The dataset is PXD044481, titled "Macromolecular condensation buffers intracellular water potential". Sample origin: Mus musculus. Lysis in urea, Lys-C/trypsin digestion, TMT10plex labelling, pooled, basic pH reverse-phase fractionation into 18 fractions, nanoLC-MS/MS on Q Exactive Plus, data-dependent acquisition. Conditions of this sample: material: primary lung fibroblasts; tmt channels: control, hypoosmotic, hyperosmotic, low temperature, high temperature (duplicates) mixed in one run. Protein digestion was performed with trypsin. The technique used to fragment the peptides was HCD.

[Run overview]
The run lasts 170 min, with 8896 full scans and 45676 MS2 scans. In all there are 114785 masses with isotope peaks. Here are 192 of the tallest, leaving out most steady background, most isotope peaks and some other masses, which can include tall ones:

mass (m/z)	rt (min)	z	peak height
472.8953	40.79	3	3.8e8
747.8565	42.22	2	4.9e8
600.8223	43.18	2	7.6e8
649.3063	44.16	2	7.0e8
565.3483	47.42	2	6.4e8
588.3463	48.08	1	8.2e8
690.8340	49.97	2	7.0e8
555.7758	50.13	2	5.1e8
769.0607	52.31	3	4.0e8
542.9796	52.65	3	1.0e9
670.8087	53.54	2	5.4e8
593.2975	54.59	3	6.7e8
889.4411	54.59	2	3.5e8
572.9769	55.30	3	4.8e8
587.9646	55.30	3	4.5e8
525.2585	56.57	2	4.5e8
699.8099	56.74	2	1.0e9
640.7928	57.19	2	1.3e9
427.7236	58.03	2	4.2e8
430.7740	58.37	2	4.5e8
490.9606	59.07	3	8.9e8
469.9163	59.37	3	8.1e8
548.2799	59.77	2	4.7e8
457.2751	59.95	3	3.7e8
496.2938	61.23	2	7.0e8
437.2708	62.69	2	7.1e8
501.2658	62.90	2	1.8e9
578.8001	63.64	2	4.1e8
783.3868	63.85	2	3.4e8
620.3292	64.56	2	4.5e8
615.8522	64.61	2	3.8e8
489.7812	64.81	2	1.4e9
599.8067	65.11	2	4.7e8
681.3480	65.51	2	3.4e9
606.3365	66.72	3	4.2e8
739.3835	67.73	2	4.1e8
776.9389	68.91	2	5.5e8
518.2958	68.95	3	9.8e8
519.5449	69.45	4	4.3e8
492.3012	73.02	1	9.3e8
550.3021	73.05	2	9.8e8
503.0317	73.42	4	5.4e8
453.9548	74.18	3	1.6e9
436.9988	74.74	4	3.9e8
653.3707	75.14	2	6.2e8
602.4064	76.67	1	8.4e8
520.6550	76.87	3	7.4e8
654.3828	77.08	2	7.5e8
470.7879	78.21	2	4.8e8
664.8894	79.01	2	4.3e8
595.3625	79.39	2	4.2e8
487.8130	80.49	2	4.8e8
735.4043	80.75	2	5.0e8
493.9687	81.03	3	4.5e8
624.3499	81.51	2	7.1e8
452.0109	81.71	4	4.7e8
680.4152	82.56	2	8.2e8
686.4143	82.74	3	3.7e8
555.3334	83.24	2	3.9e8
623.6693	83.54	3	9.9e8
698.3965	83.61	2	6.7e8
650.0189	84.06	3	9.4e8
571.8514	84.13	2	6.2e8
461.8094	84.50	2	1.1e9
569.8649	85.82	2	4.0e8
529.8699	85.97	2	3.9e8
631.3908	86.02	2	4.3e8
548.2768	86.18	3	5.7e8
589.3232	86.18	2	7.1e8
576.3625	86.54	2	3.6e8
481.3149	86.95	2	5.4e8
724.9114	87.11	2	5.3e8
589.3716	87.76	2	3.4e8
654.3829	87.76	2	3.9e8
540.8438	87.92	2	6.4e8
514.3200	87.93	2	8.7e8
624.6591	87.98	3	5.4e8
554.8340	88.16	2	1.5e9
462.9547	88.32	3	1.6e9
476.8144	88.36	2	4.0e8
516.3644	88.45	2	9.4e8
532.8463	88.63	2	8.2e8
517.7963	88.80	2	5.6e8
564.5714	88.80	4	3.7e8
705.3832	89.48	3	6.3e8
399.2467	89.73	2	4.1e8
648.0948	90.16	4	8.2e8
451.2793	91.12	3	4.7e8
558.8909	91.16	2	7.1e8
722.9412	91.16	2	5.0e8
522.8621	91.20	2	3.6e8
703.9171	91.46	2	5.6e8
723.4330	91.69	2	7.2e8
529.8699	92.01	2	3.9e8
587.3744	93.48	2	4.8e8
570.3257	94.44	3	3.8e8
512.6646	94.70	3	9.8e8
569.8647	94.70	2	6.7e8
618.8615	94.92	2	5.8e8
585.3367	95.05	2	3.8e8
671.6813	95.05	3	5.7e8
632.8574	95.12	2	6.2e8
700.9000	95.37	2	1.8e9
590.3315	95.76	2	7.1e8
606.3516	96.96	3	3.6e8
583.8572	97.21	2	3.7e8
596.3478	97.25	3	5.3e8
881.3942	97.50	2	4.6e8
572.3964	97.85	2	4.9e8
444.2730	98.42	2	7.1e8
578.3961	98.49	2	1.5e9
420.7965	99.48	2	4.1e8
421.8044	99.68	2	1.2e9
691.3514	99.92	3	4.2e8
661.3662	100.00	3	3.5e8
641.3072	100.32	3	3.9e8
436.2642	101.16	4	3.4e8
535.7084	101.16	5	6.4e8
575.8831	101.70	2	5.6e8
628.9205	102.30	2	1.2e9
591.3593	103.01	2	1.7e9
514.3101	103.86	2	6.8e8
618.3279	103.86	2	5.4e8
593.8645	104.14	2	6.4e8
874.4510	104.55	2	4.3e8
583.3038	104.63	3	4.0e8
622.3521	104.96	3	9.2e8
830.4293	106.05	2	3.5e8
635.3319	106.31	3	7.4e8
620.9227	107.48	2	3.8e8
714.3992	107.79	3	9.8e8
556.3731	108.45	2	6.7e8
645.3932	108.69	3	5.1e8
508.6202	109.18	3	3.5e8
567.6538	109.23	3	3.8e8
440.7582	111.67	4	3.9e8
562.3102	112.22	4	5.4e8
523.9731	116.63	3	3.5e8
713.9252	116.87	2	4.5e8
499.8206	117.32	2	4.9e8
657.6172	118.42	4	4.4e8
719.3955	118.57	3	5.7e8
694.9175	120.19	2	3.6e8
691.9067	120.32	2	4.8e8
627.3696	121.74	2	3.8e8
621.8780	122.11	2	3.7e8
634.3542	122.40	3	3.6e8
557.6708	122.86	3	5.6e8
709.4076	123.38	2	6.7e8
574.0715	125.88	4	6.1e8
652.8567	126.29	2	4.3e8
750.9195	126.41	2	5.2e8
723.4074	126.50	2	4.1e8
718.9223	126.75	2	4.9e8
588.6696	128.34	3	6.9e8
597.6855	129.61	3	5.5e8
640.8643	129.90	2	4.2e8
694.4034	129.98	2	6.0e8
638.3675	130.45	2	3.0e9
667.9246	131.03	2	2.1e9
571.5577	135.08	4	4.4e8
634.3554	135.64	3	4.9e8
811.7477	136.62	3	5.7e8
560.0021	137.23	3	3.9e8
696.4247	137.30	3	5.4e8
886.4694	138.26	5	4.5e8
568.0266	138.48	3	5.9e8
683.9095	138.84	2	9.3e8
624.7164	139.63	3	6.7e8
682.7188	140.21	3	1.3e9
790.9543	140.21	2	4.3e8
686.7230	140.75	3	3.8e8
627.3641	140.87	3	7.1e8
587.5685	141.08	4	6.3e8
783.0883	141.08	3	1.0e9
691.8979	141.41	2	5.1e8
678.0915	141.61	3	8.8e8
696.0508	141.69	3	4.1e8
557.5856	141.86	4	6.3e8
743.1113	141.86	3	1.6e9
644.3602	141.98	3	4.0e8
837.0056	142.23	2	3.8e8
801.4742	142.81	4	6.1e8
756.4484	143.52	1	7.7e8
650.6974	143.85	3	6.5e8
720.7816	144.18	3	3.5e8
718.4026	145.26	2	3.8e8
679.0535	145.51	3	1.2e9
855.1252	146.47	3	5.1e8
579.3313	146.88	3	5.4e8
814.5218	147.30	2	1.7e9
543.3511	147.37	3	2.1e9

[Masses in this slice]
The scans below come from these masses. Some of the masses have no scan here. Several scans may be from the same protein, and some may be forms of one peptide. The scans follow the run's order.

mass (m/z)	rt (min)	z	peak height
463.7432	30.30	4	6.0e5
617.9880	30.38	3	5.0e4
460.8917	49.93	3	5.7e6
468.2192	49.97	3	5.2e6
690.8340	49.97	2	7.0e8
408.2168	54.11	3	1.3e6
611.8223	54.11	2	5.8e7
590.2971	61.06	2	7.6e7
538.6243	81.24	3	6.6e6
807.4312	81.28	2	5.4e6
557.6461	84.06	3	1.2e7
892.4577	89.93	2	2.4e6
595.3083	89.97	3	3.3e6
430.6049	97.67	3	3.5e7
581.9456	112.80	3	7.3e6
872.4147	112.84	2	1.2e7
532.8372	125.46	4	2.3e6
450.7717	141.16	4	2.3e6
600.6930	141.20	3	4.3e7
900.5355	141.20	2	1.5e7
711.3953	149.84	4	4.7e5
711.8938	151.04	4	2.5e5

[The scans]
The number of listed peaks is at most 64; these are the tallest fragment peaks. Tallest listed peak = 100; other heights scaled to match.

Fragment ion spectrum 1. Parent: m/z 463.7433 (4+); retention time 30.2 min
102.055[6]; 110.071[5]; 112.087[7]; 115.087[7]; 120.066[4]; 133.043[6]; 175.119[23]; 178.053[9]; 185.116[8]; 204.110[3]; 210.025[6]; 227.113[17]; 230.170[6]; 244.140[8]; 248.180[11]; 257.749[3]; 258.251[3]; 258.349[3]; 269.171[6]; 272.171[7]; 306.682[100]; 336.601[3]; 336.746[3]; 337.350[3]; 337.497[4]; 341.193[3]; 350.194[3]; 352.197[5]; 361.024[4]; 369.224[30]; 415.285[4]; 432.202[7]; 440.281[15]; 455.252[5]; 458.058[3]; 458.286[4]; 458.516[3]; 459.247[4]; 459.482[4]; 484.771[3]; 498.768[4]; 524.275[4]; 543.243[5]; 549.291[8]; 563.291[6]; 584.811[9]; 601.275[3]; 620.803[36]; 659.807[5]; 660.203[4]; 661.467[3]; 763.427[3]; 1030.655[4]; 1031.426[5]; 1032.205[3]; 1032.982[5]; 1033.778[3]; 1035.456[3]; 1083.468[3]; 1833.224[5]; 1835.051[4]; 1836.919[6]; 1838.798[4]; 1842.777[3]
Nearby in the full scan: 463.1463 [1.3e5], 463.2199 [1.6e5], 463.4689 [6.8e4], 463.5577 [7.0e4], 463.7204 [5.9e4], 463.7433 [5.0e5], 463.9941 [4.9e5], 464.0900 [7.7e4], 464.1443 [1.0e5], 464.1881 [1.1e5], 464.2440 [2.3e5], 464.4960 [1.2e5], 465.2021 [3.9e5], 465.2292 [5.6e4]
Sequence: (tmt)-ARPPEESEDSRPPR, very strong
Marked peaks: immonium E (102.055), immonium R-NH3 (112.087), y1+ (175.119), y3++ (185.116), intact tag (230.170), int. SR (244.140), b3-NH3++ (269.171), y2+ (272.171), y5++ (306.682), int. SRP (341.193), y3-NH3+ (352.197), y3+ (369.224), b2-NH3+ (440.281), b6++ (455.252), p-NH3++++ (459.482), b7++ (498.768), b8++ (563.291), y10++ (601.275), b9++ (620.803), b5-NH3+ (763.427)

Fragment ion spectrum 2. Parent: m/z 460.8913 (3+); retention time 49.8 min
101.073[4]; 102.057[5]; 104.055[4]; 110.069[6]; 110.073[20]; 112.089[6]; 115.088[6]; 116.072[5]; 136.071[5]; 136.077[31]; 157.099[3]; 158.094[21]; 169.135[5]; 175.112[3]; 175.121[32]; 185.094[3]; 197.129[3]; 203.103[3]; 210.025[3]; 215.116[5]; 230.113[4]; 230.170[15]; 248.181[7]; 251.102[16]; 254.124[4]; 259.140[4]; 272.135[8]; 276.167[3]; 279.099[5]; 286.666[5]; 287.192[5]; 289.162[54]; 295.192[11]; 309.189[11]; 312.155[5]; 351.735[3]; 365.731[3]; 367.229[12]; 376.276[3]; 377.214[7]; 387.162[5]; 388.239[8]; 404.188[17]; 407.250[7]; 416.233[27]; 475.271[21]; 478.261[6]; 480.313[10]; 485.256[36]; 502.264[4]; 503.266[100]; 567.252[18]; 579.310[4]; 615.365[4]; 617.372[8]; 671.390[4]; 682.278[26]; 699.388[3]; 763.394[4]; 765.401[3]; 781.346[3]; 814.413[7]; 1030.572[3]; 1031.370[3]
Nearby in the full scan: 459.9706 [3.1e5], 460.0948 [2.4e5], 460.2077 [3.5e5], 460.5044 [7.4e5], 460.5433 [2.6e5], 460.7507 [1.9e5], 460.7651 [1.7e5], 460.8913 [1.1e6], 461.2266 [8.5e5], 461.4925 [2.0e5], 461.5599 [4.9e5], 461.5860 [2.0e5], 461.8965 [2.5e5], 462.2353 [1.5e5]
Sequence: (tmt)-GESPVDYDGGR, very strong
Marked peaks: immonium Y (136.077), int. SP-CO (157.099), y1-NH3+ (158.094), int. PV-CO (169.135), y1+ (175.121), int. SP (185.094), int. PV (197.129), y2-NH3+ (215.116), intact tag (230.170), int. DY-CO (251.102), y3-NH3+ (272.135), int. DY (279.099), b1+ (287.192), y3+ (289.162), int. PVD (312.155), y4-NH3+ (387.162), a2+ (388.239), y4+ (404.188), b2+ (416.233), a3+ (475.271), b3-H2O+ (485.256), b3+ (503.266), y5+ (567.252), a5+ (671.390), y6+ (682.278), b5+ (699.388), y7+ (781.346), b6+ (814.413)

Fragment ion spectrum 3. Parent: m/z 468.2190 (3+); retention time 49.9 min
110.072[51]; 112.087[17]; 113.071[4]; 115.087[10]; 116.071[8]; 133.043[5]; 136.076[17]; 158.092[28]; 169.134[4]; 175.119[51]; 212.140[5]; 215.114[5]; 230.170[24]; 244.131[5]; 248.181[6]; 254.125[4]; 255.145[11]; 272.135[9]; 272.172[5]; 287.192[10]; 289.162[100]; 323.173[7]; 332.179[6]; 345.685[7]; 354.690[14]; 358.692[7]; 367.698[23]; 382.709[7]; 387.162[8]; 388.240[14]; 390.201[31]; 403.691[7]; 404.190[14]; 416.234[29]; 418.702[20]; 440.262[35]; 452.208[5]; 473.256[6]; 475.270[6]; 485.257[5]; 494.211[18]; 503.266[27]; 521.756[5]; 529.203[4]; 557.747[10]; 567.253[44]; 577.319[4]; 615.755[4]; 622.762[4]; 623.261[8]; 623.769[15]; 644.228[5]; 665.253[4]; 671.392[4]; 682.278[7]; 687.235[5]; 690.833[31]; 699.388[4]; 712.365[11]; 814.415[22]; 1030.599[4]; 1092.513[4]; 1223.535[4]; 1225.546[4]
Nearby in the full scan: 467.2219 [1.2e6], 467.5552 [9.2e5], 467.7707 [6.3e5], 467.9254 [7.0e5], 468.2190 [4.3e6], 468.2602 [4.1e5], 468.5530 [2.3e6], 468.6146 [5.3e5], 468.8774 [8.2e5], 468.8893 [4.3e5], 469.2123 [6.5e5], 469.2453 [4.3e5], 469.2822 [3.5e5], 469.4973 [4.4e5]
Against scan 2, the neutral mass is about 21.98 Da heavier. Shared peaks include scan 2's b1+, b2+, b3+, b5+, y1+, y3+, y4+ and y5+.
Sequence: (tmt)-GESPVDYDGGR with a sodium ion in place of a proton (+21.982 Da) (unlocalised), strong
Marked peaks: immonium R-NH3 (112.087), immonium Y (136.076), y1-NH3+ (158.092), y1+ (175.119), y2-NH3+ (215.114), intact tag (230.170), y3-NH3+ (272.135), b1+ (287.192), y3+ (289.162), y4-NH3+ (387.162), a2+ (388.240), y4+ (404.190), b2+ (416.234), a3+ (475.270), b3-H2O+ (485.257), y9++ (494.211), b3+ (503.266), y5+ (567.253), a5+ (671.392), y6-NH3+ (687.235), b5+ (699.388)

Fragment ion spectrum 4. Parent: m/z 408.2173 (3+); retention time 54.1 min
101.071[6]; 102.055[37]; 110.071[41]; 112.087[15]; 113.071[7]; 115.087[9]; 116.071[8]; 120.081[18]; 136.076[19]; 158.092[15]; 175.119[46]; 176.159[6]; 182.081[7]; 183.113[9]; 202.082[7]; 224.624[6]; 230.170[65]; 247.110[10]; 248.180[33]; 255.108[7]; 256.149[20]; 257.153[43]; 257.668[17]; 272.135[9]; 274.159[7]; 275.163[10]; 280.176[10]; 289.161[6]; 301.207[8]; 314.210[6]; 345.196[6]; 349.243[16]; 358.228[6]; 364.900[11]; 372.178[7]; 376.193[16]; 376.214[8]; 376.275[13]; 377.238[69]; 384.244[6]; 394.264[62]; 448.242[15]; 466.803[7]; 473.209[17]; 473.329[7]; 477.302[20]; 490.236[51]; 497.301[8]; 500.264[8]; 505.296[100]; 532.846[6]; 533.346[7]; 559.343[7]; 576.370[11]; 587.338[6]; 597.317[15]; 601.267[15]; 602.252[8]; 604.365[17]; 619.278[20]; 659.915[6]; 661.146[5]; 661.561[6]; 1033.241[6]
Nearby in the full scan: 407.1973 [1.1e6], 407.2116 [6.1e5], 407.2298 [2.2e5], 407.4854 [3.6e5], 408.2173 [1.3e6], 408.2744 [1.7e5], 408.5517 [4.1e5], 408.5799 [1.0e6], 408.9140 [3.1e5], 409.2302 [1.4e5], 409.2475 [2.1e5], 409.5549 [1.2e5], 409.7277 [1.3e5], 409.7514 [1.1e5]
Sequence: (tmt)-FQVENSNR, very strong
Marked peaks: immonium Q (101.071), immonium E (102.055), immonium R-NH3 (112.087), immonium F (120.081), y1-NH3+ (158.092), y1+ (175.119), int. NS (202.082), intact tag (230.170), y2-NH3+ (272.135), y2+ (289.161), a1+ (349.243), y3+ (376.193), b1+ (377.238), y4-NH3+ (473.209), a2+ (477.302), y4+ (490.236), b2+ (505.296), a3+ (576.370), b3-NH3+ (587.338), y5-H2O+ (601.267), y5-NH3+ (602.252), b3+ (604.365), y5+ (619.278)

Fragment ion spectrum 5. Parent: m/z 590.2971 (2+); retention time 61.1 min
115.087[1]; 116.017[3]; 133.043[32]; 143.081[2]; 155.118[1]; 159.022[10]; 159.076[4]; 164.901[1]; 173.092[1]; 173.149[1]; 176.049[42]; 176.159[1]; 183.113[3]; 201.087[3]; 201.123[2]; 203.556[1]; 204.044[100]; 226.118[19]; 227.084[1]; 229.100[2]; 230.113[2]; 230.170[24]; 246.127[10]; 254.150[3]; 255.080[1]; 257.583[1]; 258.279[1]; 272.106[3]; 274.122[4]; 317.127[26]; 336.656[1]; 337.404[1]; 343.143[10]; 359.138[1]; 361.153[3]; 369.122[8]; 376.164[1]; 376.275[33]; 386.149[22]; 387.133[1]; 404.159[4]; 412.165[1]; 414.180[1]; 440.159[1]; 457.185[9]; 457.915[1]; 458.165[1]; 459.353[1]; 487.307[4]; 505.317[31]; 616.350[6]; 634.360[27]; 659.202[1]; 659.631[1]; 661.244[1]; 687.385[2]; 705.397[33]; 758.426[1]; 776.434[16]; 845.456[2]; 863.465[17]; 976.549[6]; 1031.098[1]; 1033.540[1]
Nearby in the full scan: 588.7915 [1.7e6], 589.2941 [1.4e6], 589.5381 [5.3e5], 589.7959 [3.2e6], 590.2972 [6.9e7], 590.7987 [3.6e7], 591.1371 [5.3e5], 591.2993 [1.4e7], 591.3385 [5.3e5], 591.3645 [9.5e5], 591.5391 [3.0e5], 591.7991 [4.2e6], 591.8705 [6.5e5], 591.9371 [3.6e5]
Sequence: (ac)-MERSEEK(tmt), very weak
Marked peaks: intact tag (230.170), y1+ (376.275), y2-H2O+ (487.307), y2+ (505.317), y3-H2O+ (616.350), y3+ (634.360)

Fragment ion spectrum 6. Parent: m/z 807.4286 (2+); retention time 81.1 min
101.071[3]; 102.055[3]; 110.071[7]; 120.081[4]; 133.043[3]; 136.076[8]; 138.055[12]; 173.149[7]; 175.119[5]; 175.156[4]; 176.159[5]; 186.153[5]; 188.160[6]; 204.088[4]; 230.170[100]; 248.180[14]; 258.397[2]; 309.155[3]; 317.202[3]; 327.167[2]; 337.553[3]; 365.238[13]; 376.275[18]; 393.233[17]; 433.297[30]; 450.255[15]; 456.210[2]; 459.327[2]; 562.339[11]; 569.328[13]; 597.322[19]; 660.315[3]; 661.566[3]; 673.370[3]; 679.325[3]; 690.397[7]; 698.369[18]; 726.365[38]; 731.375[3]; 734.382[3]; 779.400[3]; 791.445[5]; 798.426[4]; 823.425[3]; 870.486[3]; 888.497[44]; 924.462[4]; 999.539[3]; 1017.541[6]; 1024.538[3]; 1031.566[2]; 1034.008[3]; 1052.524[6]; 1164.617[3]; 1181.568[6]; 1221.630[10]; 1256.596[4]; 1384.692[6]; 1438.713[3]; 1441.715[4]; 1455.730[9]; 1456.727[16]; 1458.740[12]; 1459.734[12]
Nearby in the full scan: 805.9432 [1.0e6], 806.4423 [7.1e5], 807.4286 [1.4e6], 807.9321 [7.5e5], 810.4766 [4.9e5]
Sequence: (tmt)-YGFEPTQEGK(tmt), very strong
Marked peaks: immonium Q (101.071), immonium E (102.055), immonium F (120.081), immonium Y (136.076), intact tag (230.170), int. PTQ-H2O (309.155), int. PTQ (327.167), a1+ (365.238), y1+ (376.275), b1+ (393.233), y2+ (433.297), b2+ (450.255), int. EPTQ (456.210), y3+ (562.339), a3+ (569.328), b3+ (597.322), y4-NH3+ (673.370), y4+ (690.397), a4+ (698.369), b4+ (726.365), y5+ (791.445), p-H2O++ (798.426), b5+ (823.425), y6-H2O+ (870.486), y6+ (888.497), b6+ (924.462), y7-H2O+ (999.539), y7+ (1017.541), b7+ (1052.524), y8+ (1164.617), b8+ (1181.568), y9+ (1221.630)

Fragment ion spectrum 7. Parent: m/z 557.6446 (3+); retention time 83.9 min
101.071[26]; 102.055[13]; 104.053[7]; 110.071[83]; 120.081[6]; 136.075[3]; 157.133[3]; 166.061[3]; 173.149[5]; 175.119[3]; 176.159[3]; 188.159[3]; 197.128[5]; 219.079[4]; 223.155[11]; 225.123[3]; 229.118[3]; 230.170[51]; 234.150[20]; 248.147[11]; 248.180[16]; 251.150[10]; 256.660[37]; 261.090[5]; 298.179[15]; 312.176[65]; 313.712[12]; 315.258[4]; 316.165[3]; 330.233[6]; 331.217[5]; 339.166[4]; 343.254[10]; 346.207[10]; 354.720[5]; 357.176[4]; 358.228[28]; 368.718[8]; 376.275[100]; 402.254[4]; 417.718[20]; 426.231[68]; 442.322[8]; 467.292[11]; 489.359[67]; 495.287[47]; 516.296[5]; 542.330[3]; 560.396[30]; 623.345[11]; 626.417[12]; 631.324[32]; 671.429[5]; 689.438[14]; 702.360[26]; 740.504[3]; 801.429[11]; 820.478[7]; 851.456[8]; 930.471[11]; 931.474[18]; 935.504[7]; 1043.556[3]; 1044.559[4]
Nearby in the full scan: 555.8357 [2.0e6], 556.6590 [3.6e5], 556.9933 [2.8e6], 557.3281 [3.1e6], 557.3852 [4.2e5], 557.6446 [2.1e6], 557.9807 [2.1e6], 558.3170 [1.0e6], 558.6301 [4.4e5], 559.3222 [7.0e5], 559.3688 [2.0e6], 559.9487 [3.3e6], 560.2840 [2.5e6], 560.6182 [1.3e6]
Sequence: (tmt)-QHQLDMEALK(tmt), strong
Marked peaks: immonium Q (101.071), immonium E (102.055), immonium M (104.053), immonium H (110.071), int. LD (229.118), intact tag (230.170), b2++ (248.147), int. ME (261.090), b3++ (312.176), a1+ (330.233), int. QLD (357.176), b1+ (358.228), b4++ (368.718), y1+ (376.275), b5-NH3++ (417.718), b5++ (426.231), a2+ (467.292), y2+ (489.359), b2+ (495.287), y3+ (560.396), b3+ (623.345), y4-H2O+ (671.429), y4+ (689.438), y5+ (820.478), b5+ (851.456), y6+ (935.504)
Probable co-eluting peptide: (tmt)-TANDAVELHIK(tmt) [z=3] - b2+ (402.254), b3+ (516.296), y3+ (626.417), b4+ (631.324), b5+ (702.360), b6+ (801.429), b7+ (930.471), b8+ (1043.556)

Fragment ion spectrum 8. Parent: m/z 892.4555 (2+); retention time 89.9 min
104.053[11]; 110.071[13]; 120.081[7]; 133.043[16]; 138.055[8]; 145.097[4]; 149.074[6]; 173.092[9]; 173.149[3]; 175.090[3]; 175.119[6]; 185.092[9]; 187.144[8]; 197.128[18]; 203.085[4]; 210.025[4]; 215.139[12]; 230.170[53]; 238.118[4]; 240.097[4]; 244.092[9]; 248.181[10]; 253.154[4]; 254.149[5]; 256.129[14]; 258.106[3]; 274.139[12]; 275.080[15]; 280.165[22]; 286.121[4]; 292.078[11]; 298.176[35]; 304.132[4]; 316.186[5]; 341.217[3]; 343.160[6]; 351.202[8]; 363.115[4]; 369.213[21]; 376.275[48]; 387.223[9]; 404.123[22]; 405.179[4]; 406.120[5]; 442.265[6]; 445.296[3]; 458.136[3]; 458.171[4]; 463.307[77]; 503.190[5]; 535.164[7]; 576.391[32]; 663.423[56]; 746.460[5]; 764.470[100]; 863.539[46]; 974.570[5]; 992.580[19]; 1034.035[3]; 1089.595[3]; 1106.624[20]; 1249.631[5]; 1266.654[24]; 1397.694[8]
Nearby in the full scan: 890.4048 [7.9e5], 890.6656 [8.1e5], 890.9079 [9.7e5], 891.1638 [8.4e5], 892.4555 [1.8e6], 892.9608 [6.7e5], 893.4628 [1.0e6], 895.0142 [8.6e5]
Sequence: LTTAMC(cam)NEVTSLSK(tmt), very strong
Marked peaks: immonium M (104.053), immonium C(cam) (133.043), int. TA-CO (145.097), int. TA (173.092), int. AM-CO (175.090), a2+ (187.144), b2-H2O+ (197.128), int. AM (203.085), b2+ (215.139), intact tag (230.170), int. NE (244.092), int. TTA-H2O (256.129), int. TTA (274.139), int. C(cam)N (275.080), int. TAM-H2O (286.121), int. MC(cam) (292.078), b3-H2O+ (298.176), int. TAM (304.132), b3+ (316.186), int. NEV (343.160), int. AMC(cam) (363.115), b4-H2O+ (369.213), y1+ (376.275), b4+ (387.223), int. C(cam)NE (404.123), int. TTAM (405.179), int. MC(cam)N (406.120), y2-H2O+ (445.296), y2+ (463.307), int. C(cam)NEV (503.190), int. MC(cam)NE (535.164), y3+ (576.391), y4+ (663.423), y5-H2O+ (746.460), y5+ (764.470), y6+ (863.539), y7-H2O+ (974.570), y7+ (992.580), y8-NH3+ (1089.595), y8+ (1106.624), y9-NH3+ (1249.631), y9+ (1266.654), y10+ (1397.694)

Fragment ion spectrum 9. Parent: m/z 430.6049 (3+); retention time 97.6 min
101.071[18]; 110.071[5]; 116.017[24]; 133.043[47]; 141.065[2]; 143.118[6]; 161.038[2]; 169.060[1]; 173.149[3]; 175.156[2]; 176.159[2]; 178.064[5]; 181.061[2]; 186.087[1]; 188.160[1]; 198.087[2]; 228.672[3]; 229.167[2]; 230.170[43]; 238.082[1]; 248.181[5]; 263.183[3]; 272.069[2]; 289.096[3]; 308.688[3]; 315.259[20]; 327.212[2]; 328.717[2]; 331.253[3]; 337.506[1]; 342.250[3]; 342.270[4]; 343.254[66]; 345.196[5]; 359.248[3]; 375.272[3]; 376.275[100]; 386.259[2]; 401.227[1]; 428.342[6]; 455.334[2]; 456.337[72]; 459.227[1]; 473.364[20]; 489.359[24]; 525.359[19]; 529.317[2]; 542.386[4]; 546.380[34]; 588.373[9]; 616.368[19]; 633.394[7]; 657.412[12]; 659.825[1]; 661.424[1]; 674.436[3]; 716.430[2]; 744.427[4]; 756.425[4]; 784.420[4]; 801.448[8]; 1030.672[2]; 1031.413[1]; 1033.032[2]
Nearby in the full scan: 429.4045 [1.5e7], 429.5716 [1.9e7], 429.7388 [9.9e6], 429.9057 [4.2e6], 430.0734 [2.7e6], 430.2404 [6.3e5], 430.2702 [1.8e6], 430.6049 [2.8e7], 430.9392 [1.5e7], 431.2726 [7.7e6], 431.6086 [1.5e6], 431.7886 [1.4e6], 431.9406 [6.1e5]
Sequence: (tmt)-ILC(cam)QGLK(tmt), moderate; else (tmt)-IIC(cam)QGIK(tmt), very weak
Marked peaks for the first candidate: immonium Q (101.071), immonium C(cam) (133.043), int. QG (186.087), intact tag (230.170), int. C(cam)Q (289.096), a1+ (315.259), b1+ (343.254), y1-NH3+ (359.248), y1+ (376.275), a2+ (428.342), b2+ (456.337), y2+ (489.359), y3+ (546.380), a3+ (588.373), b3+ (616.368), y4-NH3+ (657.412), y4+ (674.436), a4+ (716.430), b4+ (744.427), b5-NH3+ (784.420), b5+ (801.448)

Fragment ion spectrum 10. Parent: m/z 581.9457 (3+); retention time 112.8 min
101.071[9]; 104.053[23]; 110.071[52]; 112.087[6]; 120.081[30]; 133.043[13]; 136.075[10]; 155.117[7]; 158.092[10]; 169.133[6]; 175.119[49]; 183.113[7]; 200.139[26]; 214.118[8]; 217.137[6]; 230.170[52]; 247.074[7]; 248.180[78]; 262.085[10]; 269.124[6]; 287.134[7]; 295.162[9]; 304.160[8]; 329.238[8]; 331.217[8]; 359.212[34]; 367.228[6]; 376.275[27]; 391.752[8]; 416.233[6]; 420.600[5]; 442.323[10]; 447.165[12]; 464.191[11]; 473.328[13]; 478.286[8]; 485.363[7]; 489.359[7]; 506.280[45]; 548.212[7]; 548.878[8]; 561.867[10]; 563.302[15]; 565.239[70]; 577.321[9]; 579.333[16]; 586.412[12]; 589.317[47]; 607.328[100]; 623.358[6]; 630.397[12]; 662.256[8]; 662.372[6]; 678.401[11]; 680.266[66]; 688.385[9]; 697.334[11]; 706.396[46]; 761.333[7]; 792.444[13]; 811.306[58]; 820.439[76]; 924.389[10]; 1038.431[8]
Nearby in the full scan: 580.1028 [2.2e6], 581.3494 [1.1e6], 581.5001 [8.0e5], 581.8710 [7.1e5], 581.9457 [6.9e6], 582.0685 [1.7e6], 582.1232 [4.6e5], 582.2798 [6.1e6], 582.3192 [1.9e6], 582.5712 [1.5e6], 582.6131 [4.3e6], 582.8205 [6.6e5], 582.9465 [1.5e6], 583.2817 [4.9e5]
Sequence: (tmt)-EFTVNIMDTC(cam)ER, very strong
Marked peaks: immonium M (104.053), immonium R-NH3 (112.087), immonium F (120.081), immonium C(cam) (133.043), y1-NH3+ (158.092), y1+ (175.119), int. VN (214.118), intact tag (230.170), int. MD (247.074), int. TC(cam) (262.085), y2-NH3+ (287.134), y2+ (304.160), a1+ (331.217), b1+ (359.212), y3-NH3+ (447.165), y3+ (464.191), a2+ (478.286), b2+ (506.280), y4-NH3+ (548.212), y4+ (565.239), a3+ (579.333), b3-H2O+ (589.317), b3+ (607.328), y5-H2O+ (662.256), a4+ (678.401), y5+ (680.266), b4-H2O+ (688.385), b4+ (706.396), a5+ (792.444), y6+ (811.306), b5+ (820.439), y7+ (924.389), y8+ (1038.431)

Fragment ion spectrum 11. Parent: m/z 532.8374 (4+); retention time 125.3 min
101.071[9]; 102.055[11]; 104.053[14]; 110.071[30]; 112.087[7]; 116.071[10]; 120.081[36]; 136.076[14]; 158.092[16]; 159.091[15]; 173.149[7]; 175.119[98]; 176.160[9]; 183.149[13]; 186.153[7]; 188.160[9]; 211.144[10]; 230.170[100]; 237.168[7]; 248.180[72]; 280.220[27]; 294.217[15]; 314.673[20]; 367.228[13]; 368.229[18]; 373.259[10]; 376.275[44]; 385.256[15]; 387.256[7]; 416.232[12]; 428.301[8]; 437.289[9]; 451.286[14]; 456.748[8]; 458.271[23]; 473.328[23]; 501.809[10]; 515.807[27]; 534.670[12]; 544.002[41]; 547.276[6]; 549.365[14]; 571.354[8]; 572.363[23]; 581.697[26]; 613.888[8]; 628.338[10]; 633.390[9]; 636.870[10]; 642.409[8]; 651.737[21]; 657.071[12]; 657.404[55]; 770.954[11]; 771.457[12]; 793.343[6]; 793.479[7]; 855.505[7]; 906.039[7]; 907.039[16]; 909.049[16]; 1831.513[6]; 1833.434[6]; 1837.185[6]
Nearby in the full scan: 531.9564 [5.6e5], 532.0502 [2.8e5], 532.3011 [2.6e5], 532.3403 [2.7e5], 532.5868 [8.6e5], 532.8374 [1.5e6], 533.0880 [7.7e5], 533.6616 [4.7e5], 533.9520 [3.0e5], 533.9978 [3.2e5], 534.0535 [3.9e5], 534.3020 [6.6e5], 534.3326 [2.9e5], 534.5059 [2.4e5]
Sequence: (tmt)-K(tmt)WQELEK(tmt)LPLR isolated at M+1, very strong
Marked peaks: immonium Q (101.071), immonium E (102.055), immonium R-NH3 (112.087), y1-NH3+ (158.092), immonium W (159.091), y1+ (175.119), intact tag (230.170), b1++ (294.217), y3-NH3+ (368.229), y3+ (385.256), b2++ (387.256), y5++ (428.301), b3++ (451.286), b4++ (515.807), b7+++ (544.002), y7++ (549.365), b8+++ (581.697), y8++ (613.888), b6++ (636.870), b10+++ (651.737), y10++ (770.954), y10++ isotope (771.457)

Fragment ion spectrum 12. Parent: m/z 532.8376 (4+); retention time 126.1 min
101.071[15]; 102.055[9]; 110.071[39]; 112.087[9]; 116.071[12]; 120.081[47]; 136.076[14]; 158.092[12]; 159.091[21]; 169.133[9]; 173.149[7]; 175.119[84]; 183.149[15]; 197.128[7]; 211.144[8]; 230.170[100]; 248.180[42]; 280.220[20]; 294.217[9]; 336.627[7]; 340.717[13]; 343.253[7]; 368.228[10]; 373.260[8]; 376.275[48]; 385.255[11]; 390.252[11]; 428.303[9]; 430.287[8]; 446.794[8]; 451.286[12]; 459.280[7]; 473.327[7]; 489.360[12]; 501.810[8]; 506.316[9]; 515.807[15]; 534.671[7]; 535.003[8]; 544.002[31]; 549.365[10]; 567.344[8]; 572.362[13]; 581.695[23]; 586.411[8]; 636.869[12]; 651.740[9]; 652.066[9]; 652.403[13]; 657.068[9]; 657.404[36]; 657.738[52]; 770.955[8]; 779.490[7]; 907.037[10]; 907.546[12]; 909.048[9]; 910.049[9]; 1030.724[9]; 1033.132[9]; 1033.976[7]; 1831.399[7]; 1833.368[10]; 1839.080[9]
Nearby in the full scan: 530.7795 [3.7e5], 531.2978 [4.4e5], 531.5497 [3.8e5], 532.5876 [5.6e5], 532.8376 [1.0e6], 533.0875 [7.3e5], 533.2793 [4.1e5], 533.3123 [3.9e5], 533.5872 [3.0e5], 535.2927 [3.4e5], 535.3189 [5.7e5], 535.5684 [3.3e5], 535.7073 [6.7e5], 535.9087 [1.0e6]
Sequence: (tmt)-K(tmt)WQELEK(tmt)LPLR isolated at M+1, very strong
Marked peaks: immonium Q (101.071), immonium E (102.055), immonium R-NH3 (112.087), y1-NH3+ (158.092), immonium W (159.091), y1+ (175.119), intact tag (230.170), b1++ (294.217), y3-NH3+ (368.228), y3+ (385.255), y5++ (428.303), b3++ (451.286), b4++ (515.807), b7+++ (544.002), y7++ (549.365), b8+++ (581.695), b6++ (636.869), b10+++ (651.740), y10++ (770.955)

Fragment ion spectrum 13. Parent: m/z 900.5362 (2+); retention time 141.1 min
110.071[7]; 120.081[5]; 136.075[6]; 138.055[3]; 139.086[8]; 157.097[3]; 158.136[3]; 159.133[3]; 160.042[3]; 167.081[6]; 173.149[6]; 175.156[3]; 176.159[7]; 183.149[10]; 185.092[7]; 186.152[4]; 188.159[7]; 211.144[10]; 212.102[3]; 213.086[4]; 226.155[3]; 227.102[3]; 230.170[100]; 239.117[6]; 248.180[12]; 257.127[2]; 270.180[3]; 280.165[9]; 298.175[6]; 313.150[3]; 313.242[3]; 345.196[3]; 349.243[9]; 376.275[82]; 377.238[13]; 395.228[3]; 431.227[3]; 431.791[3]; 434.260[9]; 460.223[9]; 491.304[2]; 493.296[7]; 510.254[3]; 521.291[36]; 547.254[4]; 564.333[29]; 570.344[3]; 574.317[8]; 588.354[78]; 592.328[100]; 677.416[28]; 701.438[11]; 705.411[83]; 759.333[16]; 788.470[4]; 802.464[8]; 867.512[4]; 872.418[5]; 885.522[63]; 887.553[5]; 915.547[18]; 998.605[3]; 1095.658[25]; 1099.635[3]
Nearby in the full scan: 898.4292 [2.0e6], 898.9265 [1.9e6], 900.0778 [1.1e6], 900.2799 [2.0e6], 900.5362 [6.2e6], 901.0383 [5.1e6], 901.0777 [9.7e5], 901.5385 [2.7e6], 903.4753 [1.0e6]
Sequence: (tmt)-FGSAIPIPSLPDK(tmt), very strong
Marked peaks: immonium F (120.081), int. PS-CO (157.097), int. PS-H2O (167.081), int. IP-CO (183.149), int. PS (185.092), int. IP (211.144), int. PD (213.086), intact tag (230.170), int. IPS-H2O (280.165), int. IPS (298.175), a1+ (349.243), y1+ (376.275), b1+ (377.238), int. PIPS (395.228), b2+ (434.260), y2+ (491.304), a3+ (493.296), int. PSLPD (510.254), b3+ (521.291), a4+ (564.333), y3-H2O+ (570.344), b4-H2O+ (574.317), y3+ (588.354), b4+ (592.328), a5+ (677.416), y4+ (701.438), b5+ (705.411), y5+ (788.470), b6+ (802.464), y6-H2O+ (867.512), y6+ (885.522), a7+ (887.553), b7+ (915.547), y7+ (998.605), y8+ (1095.658), b9+ (1099.635)

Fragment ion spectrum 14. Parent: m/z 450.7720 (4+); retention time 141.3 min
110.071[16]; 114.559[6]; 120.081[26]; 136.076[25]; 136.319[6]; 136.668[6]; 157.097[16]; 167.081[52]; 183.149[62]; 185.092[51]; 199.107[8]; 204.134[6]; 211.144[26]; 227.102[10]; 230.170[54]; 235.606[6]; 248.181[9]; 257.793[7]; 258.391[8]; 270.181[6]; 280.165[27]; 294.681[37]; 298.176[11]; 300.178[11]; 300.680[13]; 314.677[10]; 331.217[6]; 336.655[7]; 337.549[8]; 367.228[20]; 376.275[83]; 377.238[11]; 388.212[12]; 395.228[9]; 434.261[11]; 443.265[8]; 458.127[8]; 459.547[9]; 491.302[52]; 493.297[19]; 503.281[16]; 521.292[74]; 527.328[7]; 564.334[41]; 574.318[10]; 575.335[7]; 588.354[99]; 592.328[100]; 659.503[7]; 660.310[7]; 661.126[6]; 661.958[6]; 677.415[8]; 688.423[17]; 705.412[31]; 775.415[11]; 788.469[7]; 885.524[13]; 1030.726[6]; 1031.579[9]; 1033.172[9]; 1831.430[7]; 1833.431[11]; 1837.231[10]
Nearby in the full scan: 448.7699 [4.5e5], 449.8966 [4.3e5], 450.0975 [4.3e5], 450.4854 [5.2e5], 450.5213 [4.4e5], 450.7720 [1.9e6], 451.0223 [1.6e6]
The same neutral mass as scan 13, in a different charge state and at about the same time. Recurring here: that scan's b3+, b4+, b5+, y1+, y2+, y3+, y5+ and y6+.
Sequence: (tmt)-FGSAIPIPSLPDK(tmt), very strong
Marked peaks: immonium F (120.081), int. PS-CO (157.097), int. PS-H2O (167.081), int. IP-CO (183.149), int. PS (185.092), int. IP (211.144), intact tag (230.170), int. IPS-H2O (280.165), y3++ (294.681), int. IPS (298.176), y1+ (376.275), b1+ (377.238), int. PIPS (395.228), b2+ (434.261), y6++ (443.265), y2+ (491.302), a3+ (493.297), b3-H2O+ (503.281), b3+ (521.292), a4+ (564.334), b4-H2O+ (574.318), y3+ (588.354), b4+ (592.328), a5+ (677.415), b5+ (705.412), y5+ (788.469), y6+ (885.524)

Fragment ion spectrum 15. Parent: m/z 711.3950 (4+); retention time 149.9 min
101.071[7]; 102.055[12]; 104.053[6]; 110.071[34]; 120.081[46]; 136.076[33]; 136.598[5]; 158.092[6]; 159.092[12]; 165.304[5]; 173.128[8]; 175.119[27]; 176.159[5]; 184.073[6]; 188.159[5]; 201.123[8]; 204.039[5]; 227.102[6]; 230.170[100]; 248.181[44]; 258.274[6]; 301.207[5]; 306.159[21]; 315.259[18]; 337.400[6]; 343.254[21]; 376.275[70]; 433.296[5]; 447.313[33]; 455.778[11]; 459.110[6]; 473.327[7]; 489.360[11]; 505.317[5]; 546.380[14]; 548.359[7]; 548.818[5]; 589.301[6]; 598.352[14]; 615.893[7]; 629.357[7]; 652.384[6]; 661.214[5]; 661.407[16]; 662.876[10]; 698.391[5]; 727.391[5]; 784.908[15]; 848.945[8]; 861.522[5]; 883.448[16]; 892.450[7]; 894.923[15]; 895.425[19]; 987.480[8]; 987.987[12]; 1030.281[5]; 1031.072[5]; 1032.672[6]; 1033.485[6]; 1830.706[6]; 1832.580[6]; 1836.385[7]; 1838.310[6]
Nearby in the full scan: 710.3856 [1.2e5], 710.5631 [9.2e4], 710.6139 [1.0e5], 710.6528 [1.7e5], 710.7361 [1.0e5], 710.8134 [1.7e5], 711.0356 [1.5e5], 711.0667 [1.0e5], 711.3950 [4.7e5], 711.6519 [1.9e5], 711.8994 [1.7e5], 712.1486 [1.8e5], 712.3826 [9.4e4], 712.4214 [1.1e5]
Sequence: (tmt)-K(tmt)AHDWVEEDQSVVSIDVAK(tmt), very strong
Marked peaks: immonium Q (101.071), immonium E (102.055), immonium H (110.071), immonium W (159.092), intact tag (230.170), y1+ (376.275), y2+ (447.313), b4++ (455.778), y3+ (546.380), b5++ (548.818), b6++ (598.352), y4+ (661.407), b7++ (662.876), b8++ (727.391), b9++ (784.908), y6+ (861.522), b11-H2O++ (883.448), b11++ (892.450)

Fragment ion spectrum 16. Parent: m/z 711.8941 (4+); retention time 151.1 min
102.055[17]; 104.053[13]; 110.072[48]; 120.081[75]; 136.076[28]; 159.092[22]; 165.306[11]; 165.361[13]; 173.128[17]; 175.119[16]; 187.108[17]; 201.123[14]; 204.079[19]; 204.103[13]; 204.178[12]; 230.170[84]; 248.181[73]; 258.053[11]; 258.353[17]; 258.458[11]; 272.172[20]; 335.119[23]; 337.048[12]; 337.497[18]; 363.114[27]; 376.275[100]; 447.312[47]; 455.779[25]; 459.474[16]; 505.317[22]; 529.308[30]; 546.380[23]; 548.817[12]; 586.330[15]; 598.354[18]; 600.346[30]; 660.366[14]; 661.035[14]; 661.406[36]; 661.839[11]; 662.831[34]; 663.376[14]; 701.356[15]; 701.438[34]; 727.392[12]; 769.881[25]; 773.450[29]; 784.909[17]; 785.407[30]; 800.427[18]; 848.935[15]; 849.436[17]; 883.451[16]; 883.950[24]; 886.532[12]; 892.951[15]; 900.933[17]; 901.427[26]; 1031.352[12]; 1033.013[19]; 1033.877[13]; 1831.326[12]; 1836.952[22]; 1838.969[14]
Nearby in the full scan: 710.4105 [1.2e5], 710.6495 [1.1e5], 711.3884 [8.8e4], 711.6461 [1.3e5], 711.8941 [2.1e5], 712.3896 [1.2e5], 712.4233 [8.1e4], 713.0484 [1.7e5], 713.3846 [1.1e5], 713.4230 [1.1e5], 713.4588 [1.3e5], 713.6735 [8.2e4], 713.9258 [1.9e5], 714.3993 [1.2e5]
Sequence: (tmt)-K(tmt)AHDWVEEDQSVVSIDVAK(tmt) isolated at M+2, strong
Marked peaks: immonium E (102.055), immonium H (110.072), immonium W (159.092), intact tag (230.170), y1+ (376.275), y2+ (447.312), b4++ (455.779), y3+ (546.380), b5++ (548.817), b6++ (598.354), y4+ (661.406), b8++ (727.392), b9++ (784.909), b9++ isotope (785.407), b10++ (848.935), b10++ isotope (849.436), b11-H2O++ (883.451), b11-H2O++ isotope (883.950)

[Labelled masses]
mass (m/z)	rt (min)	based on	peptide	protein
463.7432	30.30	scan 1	(tmt)-ARPPEESEDSRPPR	Kmt2d
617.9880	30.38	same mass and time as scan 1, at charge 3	(tmt)-ARPPEESEDSRPPR	Kmt2d
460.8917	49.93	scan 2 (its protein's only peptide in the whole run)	(tmt)-GESPVDYDGGR	Pdia6 (rests on one peptide)
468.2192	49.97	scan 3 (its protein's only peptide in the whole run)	(tmt)-GESPVDYDGGR with a sodium ion in place of a proton (+21.982 Da) (unlocalised)	Pdia6 (rests on one peptide)
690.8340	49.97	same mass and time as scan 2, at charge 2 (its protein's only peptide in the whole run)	(tmt)-GESPVDYDGGR	Pdia6 (rests on one peptide)
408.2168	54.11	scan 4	(tmt)-FQVENSNR	A2M of Bos taurus, a contaminant
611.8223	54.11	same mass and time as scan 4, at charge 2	(tmt)-FQVENSNR	A2M of Bos taurus, a contaminant
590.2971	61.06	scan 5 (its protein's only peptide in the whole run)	(ac)-MERSEEK(tmt) (only a guess)	Slc7a15, if the peptide is right (rests on one peptide)
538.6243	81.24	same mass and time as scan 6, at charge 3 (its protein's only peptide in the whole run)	(tmt)-YGFEPTQEGK(tmt)	Mrpl41 (rests on one peptide)
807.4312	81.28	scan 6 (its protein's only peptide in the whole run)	(tmt)-YGFEPTQEGK(tmt)	Mrpl41 (rests on one peptide)
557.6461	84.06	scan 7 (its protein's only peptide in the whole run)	(tmt)-QHQLDMEALK(tmt)	Triobp (rests on one peptide)
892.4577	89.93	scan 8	LTTAMC(cam)NEVTSLSK(tmt)	Fam114a1
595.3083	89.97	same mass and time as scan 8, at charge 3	LTTAMC(cam)NEVTSLSK(tmt)	Fam114a1
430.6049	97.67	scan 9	(tmt)-ILC(cam)QGLK(tmt) (I or L uncertain)	Rnh1 (or a close relative)
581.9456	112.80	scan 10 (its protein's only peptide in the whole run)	(tmt)-EFTVNIMDTC(cam)ER	Dnaja3 (rests on one peptide)
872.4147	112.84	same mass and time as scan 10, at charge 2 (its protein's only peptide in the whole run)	(tmt)-EFTVNIMDTC(cam)ER	Dnaja3 (rests on one peptide)
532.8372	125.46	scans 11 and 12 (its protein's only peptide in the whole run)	(tmt)-K(tmt)WQELEK(tmt)LPLR isolated at M+1	Triobp (rests on one peptide)
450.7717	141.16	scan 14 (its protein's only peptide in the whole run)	(tmt)-FGSAIPIPSLPDK(tmt)	Snx9 (rests on one peptide)
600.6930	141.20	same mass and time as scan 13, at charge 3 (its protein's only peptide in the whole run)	(tmt)-FGSAIPIPSLPDK(tmt)	Snx9 (rests on one peptide)
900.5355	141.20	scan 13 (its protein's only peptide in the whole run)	(tmt)-FGSAIPIPSLPDK(tmt)	Snx9 (rests on one peptide)
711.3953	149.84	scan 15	(tmt)-K(tmt)AHDWVEEDQSVVSIDVAK(tmt)	Fam114a1
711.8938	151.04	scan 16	(tmt)-K(tmt)AHDWVEEDQSVVSIDVAK(tmt) isolated at M+2	Fam114a1

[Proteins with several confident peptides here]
- Scans 7, 11 and 12: 2 peptides of TRIO and F-actin-binding protein (Triobp, Q99KW3). These scans cover residues 1679-1689 and 1840-1849 of its 2014 residues.
- Scans 8, 15 and 16: 2 peptides of Protein Noxp20 (Fam114a1, Q9D281). These scans cover residues 392-410 and 490-503 of its 569 residues.